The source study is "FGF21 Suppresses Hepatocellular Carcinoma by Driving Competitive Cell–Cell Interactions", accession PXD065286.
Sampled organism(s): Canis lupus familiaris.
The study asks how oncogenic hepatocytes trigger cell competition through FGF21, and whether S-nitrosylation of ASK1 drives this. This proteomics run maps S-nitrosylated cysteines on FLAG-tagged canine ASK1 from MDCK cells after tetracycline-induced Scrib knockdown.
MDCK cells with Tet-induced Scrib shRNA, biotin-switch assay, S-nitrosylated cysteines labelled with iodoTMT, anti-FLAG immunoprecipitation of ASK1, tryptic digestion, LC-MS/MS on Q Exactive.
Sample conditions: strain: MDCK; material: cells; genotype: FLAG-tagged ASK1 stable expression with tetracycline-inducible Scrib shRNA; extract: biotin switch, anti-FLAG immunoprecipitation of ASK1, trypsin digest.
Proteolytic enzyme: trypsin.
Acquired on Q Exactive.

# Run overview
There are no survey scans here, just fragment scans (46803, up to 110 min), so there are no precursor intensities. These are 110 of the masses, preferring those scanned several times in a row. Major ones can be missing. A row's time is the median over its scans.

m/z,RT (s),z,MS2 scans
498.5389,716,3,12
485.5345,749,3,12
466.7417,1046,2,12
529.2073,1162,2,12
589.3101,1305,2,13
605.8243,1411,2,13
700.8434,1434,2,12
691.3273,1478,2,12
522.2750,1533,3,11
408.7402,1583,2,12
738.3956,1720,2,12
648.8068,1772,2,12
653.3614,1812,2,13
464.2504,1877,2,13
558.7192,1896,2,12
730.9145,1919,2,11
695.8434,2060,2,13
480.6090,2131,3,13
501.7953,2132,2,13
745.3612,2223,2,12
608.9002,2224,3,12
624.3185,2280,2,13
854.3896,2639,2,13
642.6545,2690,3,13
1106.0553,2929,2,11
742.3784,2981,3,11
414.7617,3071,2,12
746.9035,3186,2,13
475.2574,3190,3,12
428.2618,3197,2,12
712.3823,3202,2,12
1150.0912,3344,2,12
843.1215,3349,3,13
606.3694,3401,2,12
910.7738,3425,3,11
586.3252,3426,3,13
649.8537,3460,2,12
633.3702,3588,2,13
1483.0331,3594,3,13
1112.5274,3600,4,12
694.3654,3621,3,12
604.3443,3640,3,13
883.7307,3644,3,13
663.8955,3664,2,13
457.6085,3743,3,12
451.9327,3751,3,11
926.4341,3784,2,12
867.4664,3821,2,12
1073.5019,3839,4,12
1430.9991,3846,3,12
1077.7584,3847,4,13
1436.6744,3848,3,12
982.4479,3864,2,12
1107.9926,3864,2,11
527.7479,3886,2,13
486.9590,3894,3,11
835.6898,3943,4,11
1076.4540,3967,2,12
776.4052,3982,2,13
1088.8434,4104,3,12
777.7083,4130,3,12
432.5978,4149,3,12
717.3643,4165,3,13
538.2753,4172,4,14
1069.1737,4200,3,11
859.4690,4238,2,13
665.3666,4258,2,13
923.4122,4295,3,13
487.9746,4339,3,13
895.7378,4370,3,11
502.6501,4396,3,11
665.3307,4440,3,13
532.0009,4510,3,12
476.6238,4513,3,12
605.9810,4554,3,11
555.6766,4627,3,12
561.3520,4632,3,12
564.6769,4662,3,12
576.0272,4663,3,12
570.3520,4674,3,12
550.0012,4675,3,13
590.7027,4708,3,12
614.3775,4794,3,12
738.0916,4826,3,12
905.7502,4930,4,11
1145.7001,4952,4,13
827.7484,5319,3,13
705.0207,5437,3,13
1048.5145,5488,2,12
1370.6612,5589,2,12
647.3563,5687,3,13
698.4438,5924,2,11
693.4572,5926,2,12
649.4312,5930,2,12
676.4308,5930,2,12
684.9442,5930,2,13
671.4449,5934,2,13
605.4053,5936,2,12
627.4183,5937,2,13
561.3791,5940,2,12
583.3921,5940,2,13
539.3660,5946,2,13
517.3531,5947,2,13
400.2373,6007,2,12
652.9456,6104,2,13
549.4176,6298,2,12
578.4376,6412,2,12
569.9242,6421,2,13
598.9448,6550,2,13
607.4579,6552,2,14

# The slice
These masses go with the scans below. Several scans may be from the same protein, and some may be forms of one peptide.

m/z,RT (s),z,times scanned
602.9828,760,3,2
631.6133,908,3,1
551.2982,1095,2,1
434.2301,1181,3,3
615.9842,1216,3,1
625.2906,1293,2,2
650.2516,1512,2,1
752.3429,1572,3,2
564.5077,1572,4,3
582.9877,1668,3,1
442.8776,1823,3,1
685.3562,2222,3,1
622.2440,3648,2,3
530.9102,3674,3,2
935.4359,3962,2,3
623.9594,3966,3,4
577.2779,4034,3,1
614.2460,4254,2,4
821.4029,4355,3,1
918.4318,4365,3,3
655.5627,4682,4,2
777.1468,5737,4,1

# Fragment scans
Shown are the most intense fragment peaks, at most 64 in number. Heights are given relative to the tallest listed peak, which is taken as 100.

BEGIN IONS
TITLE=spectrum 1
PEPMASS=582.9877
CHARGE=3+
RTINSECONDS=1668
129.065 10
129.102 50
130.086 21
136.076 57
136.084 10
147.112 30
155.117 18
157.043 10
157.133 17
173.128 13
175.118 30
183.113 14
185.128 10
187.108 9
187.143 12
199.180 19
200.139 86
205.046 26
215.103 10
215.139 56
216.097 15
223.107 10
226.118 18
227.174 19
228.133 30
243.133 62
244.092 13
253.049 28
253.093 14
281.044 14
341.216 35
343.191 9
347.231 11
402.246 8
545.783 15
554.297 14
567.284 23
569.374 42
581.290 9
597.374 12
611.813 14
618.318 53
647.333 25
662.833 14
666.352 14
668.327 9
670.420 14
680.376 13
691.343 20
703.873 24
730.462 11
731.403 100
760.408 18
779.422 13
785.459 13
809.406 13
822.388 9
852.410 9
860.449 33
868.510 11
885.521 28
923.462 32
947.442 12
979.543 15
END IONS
Peak annotations: 147.112: y1 +K, 347.231: y3 +TV, 597.374: y5 +HI, 979.543: y9, 554.297: y10 2+ +Q, 611.813: y11 2+ +D, 647.333: y12 2+ +A, 703.873: y13 2+ +L, 760.408: y14 2+ +L, 228.133: b2 +NL, 341.216: b3 +L, 129.102: y1-H2O, 130.086: y1-NH3, 545.783: y10-NH3 2+, 567.284: b11-NH3 2+, 200.139: a2
Likeliest peptide: NLLLADQGSTHHITVK
ID confidence: 99%
Other contenders: n/a
From: Desmoplakin (DSP, A0A8I3P212)

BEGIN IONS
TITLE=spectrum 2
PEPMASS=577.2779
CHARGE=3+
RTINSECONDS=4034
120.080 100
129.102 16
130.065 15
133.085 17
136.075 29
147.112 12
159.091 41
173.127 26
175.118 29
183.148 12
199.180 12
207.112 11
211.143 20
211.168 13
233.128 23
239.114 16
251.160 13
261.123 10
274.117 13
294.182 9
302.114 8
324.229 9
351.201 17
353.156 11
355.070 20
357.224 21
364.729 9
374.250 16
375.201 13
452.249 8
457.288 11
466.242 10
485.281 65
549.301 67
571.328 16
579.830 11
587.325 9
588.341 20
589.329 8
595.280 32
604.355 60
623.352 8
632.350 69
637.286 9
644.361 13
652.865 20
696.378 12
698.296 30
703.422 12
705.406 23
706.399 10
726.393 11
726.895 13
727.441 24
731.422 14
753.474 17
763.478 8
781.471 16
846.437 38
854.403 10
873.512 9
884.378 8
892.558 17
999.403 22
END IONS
Peak annotations: 147.112: y1 +K, 294.182: y2 +F, 351.201: y3 +G, 452.249: y4 +T, 549.301: y5 +P, 698.296: y6 +C[+45.9877], 884.378: y7 +W, 999.403: y8 +D, 357.224: b3 +RSI, 485.281: b4 +Q, 632.350: b5 +F, 731.422: b6 +V, 846.437: b7 +D, 129.102: y1-H2O, 457.288: a4, 604.355: a5, 703.422: a6, 274.117: DW-CO internal, 302.114: DW internal, 375.201: QFV internal, 120.080: immonium F, 159.091: immonium W
Likeliest peptide: RSIQFVDWC[+45.9877]PTGFK
ID confidence: 90%
Other contenders: n/a
From: Tubulin alpha chain (LOC119866377, A0A8C0NXM2)

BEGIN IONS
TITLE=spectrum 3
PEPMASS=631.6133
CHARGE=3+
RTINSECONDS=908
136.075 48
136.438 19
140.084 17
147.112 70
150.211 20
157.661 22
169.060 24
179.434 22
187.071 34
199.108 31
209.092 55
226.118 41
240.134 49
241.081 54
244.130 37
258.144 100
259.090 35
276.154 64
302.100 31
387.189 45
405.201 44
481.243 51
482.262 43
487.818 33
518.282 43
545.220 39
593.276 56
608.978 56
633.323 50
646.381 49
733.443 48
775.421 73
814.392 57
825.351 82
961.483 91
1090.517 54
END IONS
Peak annotations: 147.112: y1 +K, 276.154: y2 +E, 405.201: y3 +E, 518.282: y4 +L, 646.381: y5 +K, 775.421: y6 +E, 961.483: y8 +GE, 481.243: y8 2+, 1090.517: y9 +E, 825.351: y14 2+, 244.130: b2 +DK, 545.220: b5 +GDE, 258.144: y2-H2O, 387.189: y3-H2O, 226.118: b2-H2O, 169.060: EG-H2O internal, 187.071: EG internal, 241.081: EE-H2O internal, 259.090: EE internal, 302.100: GDE internal
Likeliest peptide: DKGDEEEEGEEKLEEK
ID confidence: 99%
Other contenders: n/a
From: Calnexin (CANX, P24643)

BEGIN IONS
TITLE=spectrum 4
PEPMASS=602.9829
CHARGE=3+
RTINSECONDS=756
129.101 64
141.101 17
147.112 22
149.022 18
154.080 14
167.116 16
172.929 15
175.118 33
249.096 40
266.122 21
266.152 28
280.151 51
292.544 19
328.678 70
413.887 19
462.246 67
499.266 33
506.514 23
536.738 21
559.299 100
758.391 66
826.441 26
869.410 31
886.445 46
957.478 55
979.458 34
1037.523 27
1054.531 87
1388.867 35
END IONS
Peak annotations: 175.118: y1 +R, 758.391: y6, 886.445: y7 +Q, 957.478: y8 +A, 1054.531: y9 +P, 266.122: b2 +QH, 462.246: b4 +PV, 559.299: b5 +P, 280.151: b5 2+, 328.678: b6 2+ +P, 499.266: y4-NH3, 869.410: y7-NH3, 249.096: b2-NH3
Likeliest peptide: QHPVPPPPAQNQNQVR
ID confidence: 99%
Other contenders: n/a
From: Zyxin (ZYX, A0A8C0Q872)

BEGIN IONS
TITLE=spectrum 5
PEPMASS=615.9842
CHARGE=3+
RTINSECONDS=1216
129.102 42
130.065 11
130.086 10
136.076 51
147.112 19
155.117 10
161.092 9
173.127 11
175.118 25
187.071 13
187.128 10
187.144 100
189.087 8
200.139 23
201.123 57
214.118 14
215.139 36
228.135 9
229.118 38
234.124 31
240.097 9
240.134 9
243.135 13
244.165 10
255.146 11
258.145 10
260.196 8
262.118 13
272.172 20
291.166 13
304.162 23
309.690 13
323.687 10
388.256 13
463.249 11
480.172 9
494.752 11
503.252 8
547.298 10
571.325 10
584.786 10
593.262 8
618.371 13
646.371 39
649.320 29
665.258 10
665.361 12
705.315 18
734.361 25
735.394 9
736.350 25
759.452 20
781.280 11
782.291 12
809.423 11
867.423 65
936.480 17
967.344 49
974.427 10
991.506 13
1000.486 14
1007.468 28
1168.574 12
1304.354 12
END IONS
Peak annotations: 147.112: y1 +K, 291.166: y3 +SG, 463.249: y5 +TA, 649.320: y7 +GE, 736.350: y8 +S, 547.298: b5, 646.371: b6 +V, 323.687: b6 2+, 759.452: b7 +L, 129.102: y1-H2O, 130.086: y1-NH3, 734.361: b14-NH3 2+, 618.371: a6, 136.076: immonium Y
Likeliest peptide: IPAHQVLYSTSGETASGK
ID confidence: 90%
Other contenders: n/a
From: Myoferlin (MYOF, A0A8C0N0J5)

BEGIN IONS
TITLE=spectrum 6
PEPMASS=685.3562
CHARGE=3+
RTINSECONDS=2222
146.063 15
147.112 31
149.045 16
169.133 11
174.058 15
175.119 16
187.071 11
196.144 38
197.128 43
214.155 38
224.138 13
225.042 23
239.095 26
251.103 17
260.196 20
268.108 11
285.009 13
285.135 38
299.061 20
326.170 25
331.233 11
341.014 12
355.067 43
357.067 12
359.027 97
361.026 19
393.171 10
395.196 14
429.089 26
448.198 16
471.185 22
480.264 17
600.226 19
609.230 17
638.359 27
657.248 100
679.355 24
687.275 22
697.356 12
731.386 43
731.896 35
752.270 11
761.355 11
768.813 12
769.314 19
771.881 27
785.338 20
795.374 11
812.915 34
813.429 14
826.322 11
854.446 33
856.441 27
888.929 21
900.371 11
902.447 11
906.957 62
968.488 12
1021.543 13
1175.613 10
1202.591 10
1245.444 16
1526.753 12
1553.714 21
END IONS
Peak annotations: 147.112: y1 +K, 260.196: y2 +I, 331.233: y3 +A, 638.359: y11 2+, 731.386: y13 2+ +GE, 812.915: y14 2+ +Y, 856.441: y15 2+ +S, 906.957: y16 2+ +T, 224.138: b2-H2O, 326.170: b3-NH3, 771.881: b14-H2O 2+, 888.929: b16-H2O 2+, 214.155: a2, 679.355: prec-H2O 3+
Likeliest peptide: QITSYGETRPGLEQYAIK
ID confidence: 90%
Other contenders: n/a
From: T-complex protein 1 subunit theta (CCT8, A0A8I3P949)

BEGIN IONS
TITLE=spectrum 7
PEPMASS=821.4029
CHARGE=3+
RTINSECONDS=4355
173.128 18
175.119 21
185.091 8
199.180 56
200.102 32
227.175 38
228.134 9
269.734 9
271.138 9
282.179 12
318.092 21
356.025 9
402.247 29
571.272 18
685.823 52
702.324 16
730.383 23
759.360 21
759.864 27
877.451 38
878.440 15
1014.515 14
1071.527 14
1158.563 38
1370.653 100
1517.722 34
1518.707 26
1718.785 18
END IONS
Peak annotations: 175.119: y1 +R, 402.247: y3 +NI, 730.383: y6 +NVD, 877.451: y7 +F, 1014.515: y8 +H, 1071.527: y9 +G, 1158.563: y10 +S, 1370.653: y12 +PD, 685.823: y12 2+, 1517.722: y13 +F, 759.360: y13 2+, 227.175: b2 +LI, 571.272: y10-NH3 2+, 199.180: a2, 200.102: AQ internal, 228.134: NI internal, 271.138: AQA internal, 759.864: y13 2+ iso1
Likeliest peptide: LIAQAC[+45.9877]VSIFPDSGHFNVDNIR
ID confidence: 90%
Other contenders: n/a
From: T-complex protein 1 subunit theta (CCT8, A0A8I3P949)

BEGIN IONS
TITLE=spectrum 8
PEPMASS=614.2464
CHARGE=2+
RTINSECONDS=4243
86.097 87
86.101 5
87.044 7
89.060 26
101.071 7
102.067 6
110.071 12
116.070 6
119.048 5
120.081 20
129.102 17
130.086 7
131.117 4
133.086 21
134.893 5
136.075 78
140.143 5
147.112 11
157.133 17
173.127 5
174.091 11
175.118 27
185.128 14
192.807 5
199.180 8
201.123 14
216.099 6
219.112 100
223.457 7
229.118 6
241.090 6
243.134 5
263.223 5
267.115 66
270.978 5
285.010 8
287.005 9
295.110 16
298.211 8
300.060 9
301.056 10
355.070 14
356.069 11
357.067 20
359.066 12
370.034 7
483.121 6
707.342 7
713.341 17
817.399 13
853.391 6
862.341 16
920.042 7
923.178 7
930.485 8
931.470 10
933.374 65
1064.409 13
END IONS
Peak annotations: 175.118: y1 +R, 713.341: y5, 862.341: y6 +C[+45.9877], 933.374: y7 +A, 1064.409: y8 +M, 295.110: b2 +YM, 267.115: a2, 370.034: AC[+45.9877]C[+45.9877] internal, 483.121: AC[+45.9877]C[+45.9877]L internal, 86.097: immonium L/I, 136.075: immonium Y
Likeliest peptide: YMAC[+45.9877]C[+45.9877]LLYR
ID confidence: 90%
Other contenders: n/a
From: Tubulin alpha chain (LOC119866377, A0A8C0NXM2)

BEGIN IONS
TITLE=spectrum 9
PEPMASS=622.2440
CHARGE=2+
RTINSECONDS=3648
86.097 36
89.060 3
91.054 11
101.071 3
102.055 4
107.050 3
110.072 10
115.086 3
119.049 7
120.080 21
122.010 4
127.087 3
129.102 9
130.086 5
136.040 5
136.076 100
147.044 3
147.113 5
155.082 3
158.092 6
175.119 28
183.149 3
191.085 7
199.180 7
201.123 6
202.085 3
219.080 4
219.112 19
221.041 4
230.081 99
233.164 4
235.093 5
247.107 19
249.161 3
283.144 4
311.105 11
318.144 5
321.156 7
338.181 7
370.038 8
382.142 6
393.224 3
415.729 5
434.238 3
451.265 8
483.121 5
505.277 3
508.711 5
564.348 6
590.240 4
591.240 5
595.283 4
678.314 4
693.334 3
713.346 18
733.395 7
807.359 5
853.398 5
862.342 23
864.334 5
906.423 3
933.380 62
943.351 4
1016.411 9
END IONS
Relative to scan 8, the neutral mass is about 16.00 Da heavier. Shared peaks include that scan's y1, y5, y6 and y7. Moved by the same mass: that scan's b2 to 311.105.
Peak annotations: 175.119: y1 +R, 338.181: y2 +Y, 451.265: y3 +L, 564.348: y4 +L, 713.346: y5 +C[+45.9877], 862.342: y6 +C[+45.9877], 933.380: y7 +A, 311.105: b2 +YM[+15.9949], 382.142: b3 +A, 158.092: y1-NH3, 321.156: y2-NH3, 434.238: y3-NH3, 1016.411: y8-CH4SO, 247.107: b2-CH4SO, 318.144: b3-CH4SO, 590.240: prec-CH4SO 2+, 191.085: M[+15.9949]A-CO internal, 219.080: M[+15.9949]A internal, 221.041: AC[+45.9877] internal, 370.038: AC[+45.9877]C[+45.9877] internal, 483.121: AC[+45.9877]C[+45.9877]L internal, 86.097: immonium L/I, 136.076: immonium Y
Likeliest peptide: YM[+15.9949]AC[+45.9877]C[+45.9877]LLYR
ID confidence: 90%
Other contenders: n/a
From: Tubulin alpha chain (LOC119866377, A0A8C0NXM2)

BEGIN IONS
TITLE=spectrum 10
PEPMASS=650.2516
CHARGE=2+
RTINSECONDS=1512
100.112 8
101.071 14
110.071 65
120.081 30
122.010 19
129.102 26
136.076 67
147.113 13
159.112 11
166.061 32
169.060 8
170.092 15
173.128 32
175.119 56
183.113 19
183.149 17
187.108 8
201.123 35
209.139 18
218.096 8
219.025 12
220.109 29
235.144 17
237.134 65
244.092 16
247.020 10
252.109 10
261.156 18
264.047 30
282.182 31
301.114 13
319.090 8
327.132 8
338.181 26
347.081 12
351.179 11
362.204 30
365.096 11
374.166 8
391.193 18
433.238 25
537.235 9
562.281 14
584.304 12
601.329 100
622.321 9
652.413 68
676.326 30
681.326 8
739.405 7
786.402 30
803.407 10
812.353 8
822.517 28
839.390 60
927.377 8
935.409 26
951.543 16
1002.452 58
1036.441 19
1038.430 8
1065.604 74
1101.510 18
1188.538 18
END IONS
Peak annotations: 175.119: y1 +R, 391.193: y3 +TD, 601.329: y5 +PI, 786.402: y7 +GQ, 935.409: y8 +C[+45.9877], 1036.441: y9 +T, 264.047: b2 +C[+45.9877]N, 365.096: b3 +T, 374.166: y3-NH3, 584.304: y5-NH3, 247.020: b2-NH3, 347.081: b3-H2O, 122.010: a1, 101.071: immonium Q
Likeliest peptide: C[+45.9877]NTC[+45.9877]GQPITDR
ID confidence: 90%
Other contenders: n/a
From: Zyxin (ZYX, A0A8C0Q872)

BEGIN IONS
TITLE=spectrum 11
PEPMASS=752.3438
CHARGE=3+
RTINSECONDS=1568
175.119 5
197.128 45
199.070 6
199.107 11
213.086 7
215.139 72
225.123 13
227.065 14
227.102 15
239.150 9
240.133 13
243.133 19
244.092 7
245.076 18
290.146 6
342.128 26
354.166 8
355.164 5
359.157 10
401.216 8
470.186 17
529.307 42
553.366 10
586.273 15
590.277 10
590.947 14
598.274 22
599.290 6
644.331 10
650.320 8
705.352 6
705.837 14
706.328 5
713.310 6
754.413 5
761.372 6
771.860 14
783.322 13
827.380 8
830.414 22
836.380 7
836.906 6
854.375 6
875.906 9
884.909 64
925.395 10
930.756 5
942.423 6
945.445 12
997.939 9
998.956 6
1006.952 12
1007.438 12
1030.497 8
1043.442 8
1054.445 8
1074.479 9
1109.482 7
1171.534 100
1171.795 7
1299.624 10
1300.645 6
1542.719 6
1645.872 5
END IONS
Peak annotations: 529.307: y4, 644.331: y5 +D, 830.414: y6 +W, 945.445: y7 +D, 1074.479: y8 +E, 1171.534: y9 +P, 586.273: y9 2+, 1299.624: y10 +K, 650.320: y10 2+, 1542.719: y12 +DQ, 771.860: y12 2+, 836.380: y13 2+ +E, 884.909: y14 2+ +P, 942.423: y15 2+ +D, 1006.952: y16 2+ +E, 243.133: b2 +EI, 705.352: y11-H2O 2+, 705.837: y11-NH3 2+, 827.380: y13-H2O 2+, 875.906: y14-H2O 2+, 997.939: y16-H2O 2+, 225.123: b2-H2O, 354.166: b3-H2O, 215.139: a2, 199.107: PE-CO internal, 213.086: DP internal, 227.065: ED-H2O internal, 227.102: PE internal, 244.092: DQ internal, 245.076: ED internal, 342.128: EDP internal, 470.186: PEDQ internal
Likeliest peptide: EIEDPEDQKPEDWDERPK
ID confidence: 99%
Other contenders: n/a
From: Calnexin (CANX, P24643)

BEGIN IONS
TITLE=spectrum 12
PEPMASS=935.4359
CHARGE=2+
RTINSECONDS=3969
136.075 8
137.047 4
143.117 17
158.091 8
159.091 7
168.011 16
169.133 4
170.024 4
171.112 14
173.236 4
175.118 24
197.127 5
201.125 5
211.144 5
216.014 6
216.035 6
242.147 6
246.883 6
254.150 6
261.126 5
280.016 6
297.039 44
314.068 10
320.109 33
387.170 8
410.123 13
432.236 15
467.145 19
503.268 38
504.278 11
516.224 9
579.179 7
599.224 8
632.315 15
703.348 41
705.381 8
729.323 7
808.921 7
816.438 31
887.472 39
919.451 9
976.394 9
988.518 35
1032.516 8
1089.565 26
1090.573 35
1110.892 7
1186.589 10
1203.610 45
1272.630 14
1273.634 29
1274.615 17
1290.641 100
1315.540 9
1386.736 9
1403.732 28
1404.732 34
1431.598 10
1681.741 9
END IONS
Peak annotations: 175.118: y1 +R, 432.236: y3 +WA, 503.268: y4 +A, 632.315: y5 +E, 703.348: y6 +A, 816.438: y7 +I, 887.472: y8 +A, 988.518: y9 +T, 1089.565: y10 +T, 1203.610: y11 +N, 1290.641: y12 +S, 1403.732: y13 +L, 171.112: b2 +AV, 320.109: b3 +C[+45.9877], 467.145: b4 +M[+15.9949], 158.091: y1-NH3, 1186.589: y11-NH3, 1272.630: y12-H2O, 1681.741: y15-H2O, 143.117: a2, 201.125: LS internal, 261.126: M[+15.9949]L internal, 297.039: C[+45.9877]M[+15.9949] internal, 410.123: C[+45.9877]M[+15.9949]L internal, 159.091: immonium W, 1090.573: y10 iso1, 1404.732: y13 iso1
Likeliest peptide: AVC[+45.9877]M[+15.9949]LSNTTAIAEAWAR
ID confidence: 90%
Other contenders: n/a
From: Tubulin alpha chain (LOC119866377, A0A8C0NXM2)

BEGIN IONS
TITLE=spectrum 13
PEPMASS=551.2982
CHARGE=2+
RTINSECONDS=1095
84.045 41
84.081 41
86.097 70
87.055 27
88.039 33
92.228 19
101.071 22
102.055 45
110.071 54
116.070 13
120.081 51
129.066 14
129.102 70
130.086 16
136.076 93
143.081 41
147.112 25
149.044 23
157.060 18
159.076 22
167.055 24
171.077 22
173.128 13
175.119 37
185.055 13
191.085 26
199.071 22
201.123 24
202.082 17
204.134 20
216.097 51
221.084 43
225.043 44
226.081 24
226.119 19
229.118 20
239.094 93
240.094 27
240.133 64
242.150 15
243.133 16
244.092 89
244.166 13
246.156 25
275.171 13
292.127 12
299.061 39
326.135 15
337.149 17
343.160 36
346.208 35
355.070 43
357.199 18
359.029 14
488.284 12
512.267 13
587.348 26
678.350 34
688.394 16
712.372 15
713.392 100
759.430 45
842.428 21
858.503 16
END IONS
Peak annotations: 147.112: y1 +K, 204.134: y2 +G, 275.171: y3 +A, 346.208: y4 +A, 587.348: y6 +LQ, 688.394: y7 +T, 759.430: y8 +A, 858.503: y9 +V, 244.092: b2 +NE, 343.160: b3 +V, 129.102: y1-H2O, 130.086: y1-NH3, 226.081: b2-H2O, 326.135: b3-NH3, 87.055: a1, 216.097: a2, 84.045: immonium E-H2O, 84.081: immonium K-NH3, 86.097: immonium L/I, 101.071: immonium Q, 102.055: immonium E
Likeliest peptide: NEVATLQAAGK
ID confidence: 99%
Other contenders: n/a
From: ATP synthase subunit gamma (ATP5F1C, E2RNY7)

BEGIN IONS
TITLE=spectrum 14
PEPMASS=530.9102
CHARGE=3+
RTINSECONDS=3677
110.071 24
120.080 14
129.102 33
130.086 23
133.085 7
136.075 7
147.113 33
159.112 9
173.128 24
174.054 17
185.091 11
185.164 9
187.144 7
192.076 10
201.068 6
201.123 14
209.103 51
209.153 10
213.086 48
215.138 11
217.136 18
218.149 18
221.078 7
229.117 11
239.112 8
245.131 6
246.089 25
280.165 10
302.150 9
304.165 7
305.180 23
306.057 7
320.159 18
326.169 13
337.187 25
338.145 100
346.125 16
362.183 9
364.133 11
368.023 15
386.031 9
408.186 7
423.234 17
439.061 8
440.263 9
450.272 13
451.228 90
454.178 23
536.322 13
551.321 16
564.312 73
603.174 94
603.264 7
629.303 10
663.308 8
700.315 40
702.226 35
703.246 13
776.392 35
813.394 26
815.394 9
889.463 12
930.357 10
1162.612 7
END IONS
Peak annotations: 147.113: y1 +K, 218.149: y2 +A, 305.180: y3 +S, 454.178: y4 +C[+45.9877], 603.174: y5 +C[+45.9877], 930.357: y8 +DLV, 209.103: b2 +AH, 338.145: b3 +E, 451.228: b4 +I, 564.312: b5 +L, 776.392: b7 +PD, 129.102: y1-H2O, 130.086: y1-NH3, 201.123: y2-NH3, 423.234: a4, 185.091: PD-CO internal, 213.086: PD internal, 229.117: DL internal, 326.169: LPD internal, 368.023: C[+45.9877]C[+45.9877]S-H2O internal, 386.031: C[+45.9877]C[+45.9877]S internal, 110.071: immonium H
Likeliest peptide: AHEILPDLVC[+45.9877]C[+45.9877]SAK
ID confidence: 90%
Other contenders: n/a
From: T-complex protein 1 subunit theta (CCT8, A0A8I3P949)

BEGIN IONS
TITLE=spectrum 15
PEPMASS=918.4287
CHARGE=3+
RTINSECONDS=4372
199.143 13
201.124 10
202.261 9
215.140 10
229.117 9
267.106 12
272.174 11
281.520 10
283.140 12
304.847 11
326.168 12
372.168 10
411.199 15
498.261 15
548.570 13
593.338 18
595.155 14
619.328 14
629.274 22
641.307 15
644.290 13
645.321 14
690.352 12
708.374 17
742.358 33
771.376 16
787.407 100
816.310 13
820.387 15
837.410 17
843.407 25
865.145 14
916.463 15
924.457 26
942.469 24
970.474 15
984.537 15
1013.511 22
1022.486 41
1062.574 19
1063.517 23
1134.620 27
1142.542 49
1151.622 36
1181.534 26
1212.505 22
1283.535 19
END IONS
Peak annotations: 619.328: y5, 690.352: y6 +A, 787.407: y7 +P, 916.463: y8 +E, 1063.517: y9 +F, 1212.505: y10 +C[+45.9877], 1283.535: y11 +A, 372.168: b3 +AYH, 629.274: b5 +EQ, 742.358: b6 +L, 843.407: b7 +T, 942.469: b8 +V, 1013.511: b9 +A, 1142.542: b10 +E, 771.376: b14 2+, 924.457: b8-H2O, 201.124: TV internal, 215.140: LT internal, 283.140: PAN internal, 411.199: PANQ internal, 641.307: PANQMV internal
Likeliest peptide: AYHEQLTVAEITNAC[+45.9877]FEPANQMVK
ID confidence: 90%
Other contenders: n/a
From: a variant or close relative of Tubulin alpha chain (LOC119866377, A0A8C0NXM2)

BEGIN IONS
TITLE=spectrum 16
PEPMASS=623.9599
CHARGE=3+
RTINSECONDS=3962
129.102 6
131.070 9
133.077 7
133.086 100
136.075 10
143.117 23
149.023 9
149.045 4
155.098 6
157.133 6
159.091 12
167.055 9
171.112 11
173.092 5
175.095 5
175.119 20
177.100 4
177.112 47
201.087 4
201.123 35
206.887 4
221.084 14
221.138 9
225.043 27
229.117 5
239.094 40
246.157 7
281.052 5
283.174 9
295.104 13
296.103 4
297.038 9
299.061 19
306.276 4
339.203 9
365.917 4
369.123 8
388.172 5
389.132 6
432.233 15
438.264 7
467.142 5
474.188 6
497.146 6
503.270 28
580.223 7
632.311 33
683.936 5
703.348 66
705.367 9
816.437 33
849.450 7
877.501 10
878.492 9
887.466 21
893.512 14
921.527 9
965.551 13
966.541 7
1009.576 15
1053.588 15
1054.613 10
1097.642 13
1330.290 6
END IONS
Same neutral mass as scan 12, in a different charge state and at about the same time. The peaks in common include that scan's b4, y1, y3, y4, y5, y6, y7 and y8.
Peak annotations: 175.119: y1 +R, 246.157: y2 +A, 432.233: y3 +W, 503.270: y4 +A, 632.311: y5 +E, 703.348: y6 +A, 816.437: y7 +I, 887.466: y8 +A, 171.112: b2 +AV, 467.142: b4 +C[+45.9877]M[+15.9949], 580.223: b5 +L, 143.117: a2, 159.091: immonium W
Likeliest peptide: AVC[+45.9877]M[+15.9949]LSNTTAIAEAWAR
ID confidence: 90%
Other contenders: n/a
From: Tubulin alpha chain (LOC119866377, A0A8C0NXM2)

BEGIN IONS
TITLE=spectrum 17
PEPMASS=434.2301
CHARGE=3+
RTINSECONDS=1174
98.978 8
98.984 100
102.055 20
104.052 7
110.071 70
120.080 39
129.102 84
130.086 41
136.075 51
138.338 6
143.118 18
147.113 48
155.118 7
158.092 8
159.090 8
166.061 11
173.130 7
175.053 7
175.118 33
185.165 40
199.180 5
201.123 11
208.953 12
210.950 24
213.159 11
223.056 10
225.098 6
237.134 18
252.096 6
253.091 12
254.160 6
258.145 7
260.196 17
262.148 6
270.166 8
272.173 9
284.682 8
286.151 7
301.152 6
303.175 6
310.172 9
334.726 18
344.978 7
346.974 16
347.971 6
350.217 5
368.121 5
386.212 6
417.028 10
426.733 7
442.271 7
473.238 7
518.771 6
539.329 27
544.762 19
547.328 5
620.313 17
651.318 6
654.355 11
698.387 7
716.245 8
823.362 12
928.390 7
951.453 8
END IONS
Peak annotations: 147.113: y1 +K, 260.196: y2 +L, 651.318: y5 +EC[+45.9877]I, 823.362: y7 +GD, 951.453: y8 +K, 544.762: y9 2+ +H, 213.159: b2 +IV, 350.217: b3 +H, 928.390: b8, 129.102: y1-H2O, 130.086: y1-NH3, 185.165: a2, 301.152: KGD internal, 102.055: immonium E, 110.071: immonium H
Likeliest peptide: IVHKGDEC[+45.9877]ILK
ID confidence: 90%
Other contenders: n/a
From: Desmoplakin (DSP, A0A8I3P212)

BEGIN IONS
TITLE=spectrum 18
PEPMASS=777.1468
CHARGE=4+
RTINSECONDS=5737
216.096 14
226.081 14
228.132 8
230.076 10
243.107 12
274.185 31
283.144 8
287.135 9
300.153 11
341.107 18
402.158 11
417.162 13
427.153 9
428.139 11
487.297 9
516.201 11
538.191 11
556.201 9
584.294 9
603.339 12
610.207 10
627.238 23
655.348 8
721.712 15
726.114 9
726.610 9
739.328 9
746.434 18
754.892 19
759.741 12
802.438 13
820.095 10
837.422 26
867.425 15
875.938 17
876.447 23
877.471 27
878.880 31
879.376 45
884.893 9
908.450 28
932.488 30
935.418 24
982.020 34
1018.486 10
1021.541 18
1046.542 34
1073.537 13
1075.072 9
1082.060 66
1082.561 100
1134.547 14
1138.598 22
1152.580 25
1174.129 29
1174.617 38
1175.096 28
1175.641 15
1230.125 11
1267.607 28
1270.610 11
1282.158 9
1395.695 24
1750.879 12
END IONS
Peak annotations: 837.422: y7, 908.450: y8 +A, 1021.541: y9 +L, 1152.580: y10 +M, 1267.607: y11 +D, 1395.695: y12 +K, 754.892: y13 2+ +L, 1750.879: y15 +NQ, 875.938: y15 2+, 584.294: y15 3+, 932.488: y16 2+ +L, 982.020: y17 2+ +V, 1046.542: y18 2+ +E, 1082.060: y19 2+ +A, 721.712: y19 3+, 1138.598: y20 2+ +I, 1174.129: y21 2+ +A, 867.425: y15-NH3 2+, 1073.537: y19-NH3 2+, 287.135: SQA internal, 300.153: AEV internal, 402.158: DSQA internal, 876.447: y15 2+ iso1, 1082.561: y19 2+ iso1
Likeliest peptide: SVQNDSQAIAEVLNQLKDMLANFRGSEK
ID confidence: 99%
Other contenders: n/a
From: Desmoplakin (DSP, A0A8I3P212)

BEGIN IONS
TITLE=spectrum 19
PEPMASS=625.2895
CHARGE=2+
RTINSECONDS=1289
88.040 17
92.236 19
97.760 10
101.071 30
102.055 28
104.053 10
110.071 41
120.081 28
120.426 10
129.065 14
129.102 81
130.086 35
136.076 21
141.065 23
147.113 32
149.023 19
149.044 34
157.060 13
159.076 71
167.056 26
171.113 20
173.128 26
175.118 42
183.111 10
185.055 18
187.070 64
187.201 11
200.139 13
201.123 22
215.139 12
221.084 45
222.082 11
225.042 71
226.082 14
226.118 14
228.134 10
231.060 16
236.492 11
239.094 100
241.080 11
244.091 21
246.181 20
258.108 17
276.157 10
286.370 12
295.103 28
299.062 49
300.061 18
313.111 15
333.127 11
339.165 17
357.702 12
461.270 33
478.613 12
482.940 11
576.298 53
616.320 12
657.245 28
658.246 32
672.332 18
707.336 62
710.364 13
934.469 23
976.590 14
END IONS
Peak annotations: 147.113: y1 +K, 246.181: y2 +V, 461.270: y4 +SQ, 576.298: y5 +D, 707.336: y6 +M, 934.469: y8 +NL, 187.070: b2 +GE, 129.102: y1-H2O, 130.086: y1-NH3, 657.245: b6-NH3, 159.076: a2, 88.040: immonium D, 101.071: immonium Q, 102.055: immonium E, 104.053: immonium M
Likeliest peptide: GEENLMDSQVK
ID confidence: 99%
Other contenders: n/a
From: T-complex protein 1 subunit theta (CCT8, A0A8I3P949)

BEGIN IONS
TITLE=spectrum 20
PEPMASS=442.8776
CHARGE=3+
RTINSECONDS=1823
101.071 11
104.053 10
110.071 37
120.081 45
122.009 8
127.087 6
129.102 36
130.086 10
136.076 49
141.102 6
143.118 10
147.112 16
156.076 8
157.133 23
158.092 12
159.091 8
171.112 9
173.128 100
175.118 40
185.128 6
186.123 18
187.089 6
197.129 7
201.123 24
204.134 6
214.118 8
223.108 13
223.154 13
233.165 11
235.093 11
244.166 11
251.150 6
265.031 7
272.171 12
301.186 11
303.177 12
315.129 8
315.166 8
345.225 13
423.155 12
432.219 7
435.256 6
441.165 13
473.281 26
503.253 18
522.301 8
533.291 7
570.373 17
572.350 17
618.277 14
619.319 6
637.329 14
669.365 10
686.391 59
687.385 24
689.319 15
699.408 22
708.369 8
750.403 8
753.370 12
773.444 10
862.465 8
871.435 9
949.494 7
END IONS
Peak annotations: 147.112: y1 +K, 204.134: y2 +G, 301.186: y3 +P, 570.373: y5 +IR, 699.408: y6 +E, 862.465: y7 +Y, 949.494: y8 +S, 129.102: y1-H2O, 130.086: y1-NH3, 186.123: y2-H2O, 235.093: a2, 136.076: immonium Y
Likeliest peptide: LC[+45.9877]DSYEIRPGK
ID confidence: 90%
Other contenders: n/a
From: Heterogeneous nuclear ribonucleoprotein R (HNRNPR, A0A8C0M170)

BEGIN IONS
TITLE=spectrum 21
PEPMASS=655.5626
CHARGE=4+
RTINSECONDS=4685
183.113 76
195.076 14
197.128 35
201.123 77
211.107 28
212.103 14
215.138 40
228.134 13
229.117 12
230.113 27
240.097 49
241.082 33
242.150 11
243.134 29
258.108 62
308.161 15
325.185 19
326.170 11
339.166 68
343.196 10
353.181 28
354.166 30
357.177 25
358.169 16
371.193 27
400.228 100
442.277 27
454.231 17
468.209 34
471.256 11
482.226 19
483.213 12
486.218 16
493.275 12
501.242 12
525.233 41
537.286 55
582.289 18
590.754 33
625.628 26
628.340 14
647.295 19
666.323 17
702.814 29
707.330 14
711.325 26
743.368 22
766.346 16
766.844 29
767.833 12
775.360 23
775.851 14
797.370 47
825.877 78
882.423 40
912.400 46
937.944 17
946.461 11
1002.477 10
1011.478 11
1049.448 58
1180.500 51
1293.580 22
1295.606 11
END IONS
Peak annotations: 400.228: y3 +PQR, 537.286: y4 +H, 666.323: y5 +E, 797.370: y6 +M, 912.400: y7 +D, 1049.448: y8 +H, 525.233: y8 2+, 1180.500: y9 +M, 590.754: y9 2+, 1293.580: y10 +L, 647.295: y10 2+, 711.325: y11 2+ +Q, 775.360: y12 2+ +Q, 825.877: y13 2+ +T, 882.423: y14 2+ +L, 946.461: y15 2+ +Q, 229.117: b2 +EV, 357.177: b3 +Q, 486.218: b4 +E, 702.814: y11-NH3 2+, 766.346: y12-H2O 2+, 766.844: y12-NH3 2+, 937.944: y15-NH3 2+, 211.107: b2-H2O, 339.166: b3-H2O, 468.209: b4-H2O, 201.123: a2, 197.128: LT-H2O internal, 212.103: TQ-H2O internal, 215.138: LT internal, 228.134: VQ internal, 230.113: TQ internal, 240.097: QE-H2O internal, 242.150: QL internal, 243.134: EL internal, 258.108: QE internal, 325.185: QLT-H2O internal, 343.196: QLT internal, 353.181: QEL-H2O internal, 371.193: QEL internal, 471.256: QLTQ internal
Likeliest peptide: EVQELEQLTQQLMHDMEHPQR
ID confidence: 99%
Other contenders: n/a
From: Zyxin (ZYX, A0A8C0Q872)

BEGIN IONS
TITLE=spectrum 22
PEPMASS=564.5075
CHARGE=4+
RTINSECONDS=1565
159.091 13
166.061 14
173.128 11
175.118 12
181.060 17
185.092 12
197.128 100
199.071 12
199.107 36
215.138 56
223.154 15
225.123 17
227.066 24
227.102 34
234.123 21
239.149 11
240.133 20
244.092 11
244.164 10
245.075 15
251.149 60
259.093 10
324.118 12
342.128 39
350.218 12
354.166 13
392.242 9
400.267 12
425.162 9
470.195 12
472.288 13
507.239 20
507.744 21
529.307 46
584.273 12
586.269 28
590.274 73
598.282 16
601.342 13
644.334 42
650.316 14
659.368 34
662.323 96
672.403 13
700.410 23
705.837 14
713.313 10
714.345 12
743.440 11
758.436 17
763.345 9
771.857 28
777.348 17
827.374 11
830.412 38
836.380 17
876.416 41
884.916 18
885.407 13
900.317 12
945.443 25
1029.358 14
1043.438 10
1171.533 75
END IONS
Same neutral mass as scan 11, in a different charge state and at about the same time. Recurring here: scan 11's y6, y7, y9, y9 2+, y10 2+, y12 2+, y13 2+ and y14 2+.
Peak annotations: 244.164: y2 +PK, 400.267: y3 +R, 529.307: y4 +E, 644.334: y5 +D, 830.412: y6 +W, 945.443: y7 +D, 1171.533: y9 +PE, 586.269: y9 2+, 650.316: y10 2+ +K, 714.345: y11 2+ +Q, 771.857: y12 2+ +D, 836.380: y13 2+ +E, 884.916: y14 2+ +P, 590.274: y14 3+, 705.837: y11-NH3 2+, 763.345: y12-NH3 2+, 827.374: y13-H2O 2+, 225.123: b2-H2O, 354.166: b3-H2O, 215.138: a2, 324.118: EDP-H2O internal, 342.128: EDP internal, 598.282: PEDQK internal, 159.091: immonium W
Likeliest peptide: EIEDPEDQKPEDWDERPK
ID confidence: 99%
Other contenders: n/a
From: Calnexin (CANX, P24643)

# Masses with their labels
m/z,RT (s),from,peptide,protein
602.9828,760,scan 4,QHPVPPPPAQNQNQVR,ZYX
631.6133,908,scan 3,DKGDEEEEGEEKLEEK,CANX
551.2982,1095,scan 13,NEVATLQAAGK,ATP5F1C
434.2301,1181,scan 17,IVHKGDEC[+45.9877]ILK,DSP
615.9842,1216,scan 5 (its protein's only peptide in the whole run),IPAHQVLYSTSGETASGK,MYOF (rests on one peptide)
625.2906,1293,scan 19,GEENLMDSQVK,CCT8
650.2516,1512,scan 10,C[+45.9877]NTC[+45.9877]GQPITDR,ZYX
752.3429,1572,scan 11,EIEDPEDQKPEDWDERPK,CANX
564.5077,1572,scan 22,EIEDPEDQKPEDWDERPK,CANX
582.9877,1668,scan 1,NLLLADQGSTHHITVK,DSP
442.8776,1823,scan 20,LC[+45.9877]DSYEIRPGK,HNRNPR
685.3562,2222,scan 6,QITSYGETRPGLEQYAIK,CCT8
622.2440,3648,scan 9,YM[+15.9949]AC[+45.9877]C[+45.9877]LLYR,Tubulin alpha chain (A0A8C0NXM2)
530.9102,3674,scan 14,AHEILPDLVC[+45.9877]C[+45.9877]SAK,CCT8
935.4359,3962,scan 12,AVC[+45.9877]M[+15.9949]LSNTTAIAEAWAR,Tubulin alpha chain (A0A8C0NXM2)
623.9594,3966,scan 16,AVC[+45.9877]M[+15.9949]LSNTTAIAEAWAR,Tubulin alpha chain (A0A8C0NXM2)
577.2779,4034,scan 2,RSIQFVDWC[+45.9877]PTGFK,Tubulin alpha chain (A0A8C0NXM2)
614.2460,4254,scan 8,YMAC[+45.9877]C[+45.9877]LLYR,Tubulin alpha chain (A0A8C0NXM2)
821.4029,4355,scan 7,LIAQAC[+45.9877]VSIFPDSGHFNVDNIR,CCT8
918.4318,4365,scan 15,AYHEQLTVAEITNAC[+45.9877]FEPANQMVK,a variant or close relative of Tubulin alpha chain (A0A8C0NXM2)
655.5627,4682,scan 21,EVQELEQLTQQLMHDMEHPQR,ZYX
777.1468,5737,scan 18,SVQNDSQAIAEVLNQLKDMLANFRGSEK,DSP

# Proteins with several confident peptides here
- Scans 1, 17 and 18: 3 peptides of Desmoplakin (DSP, A0A8I3P212). These scans cover residues 479-489, 693-708 and 714-741 of its 2879 residues.
- Scans 2, 8, 9, 12, 15 and 16: 4 peptides of Tubulin alpha chain (LOC119866377, A0A8C0NXM2) or of its close relatives.
- Scans 3, 11 and 22: 2 peptides of Calnexin (CANX, P24643). These scans cover residues 276-293 and 537-552 of its 593 residues.
- Scans 4, 10 and 21: 3 peptides of Zyxin (ZYX, A0A8C0Q872). These scans cover residues 326-341, 353-373 and 442-452 of its 570 residues.
- Scans 6, 7, 14 and 19: 4 peptides of T-complex protein 1 subunit theta (CCT8, A0A8I3P949). These scans cover residues 295-308, 338-359, 427-437 and 578-595 of its 709 residues.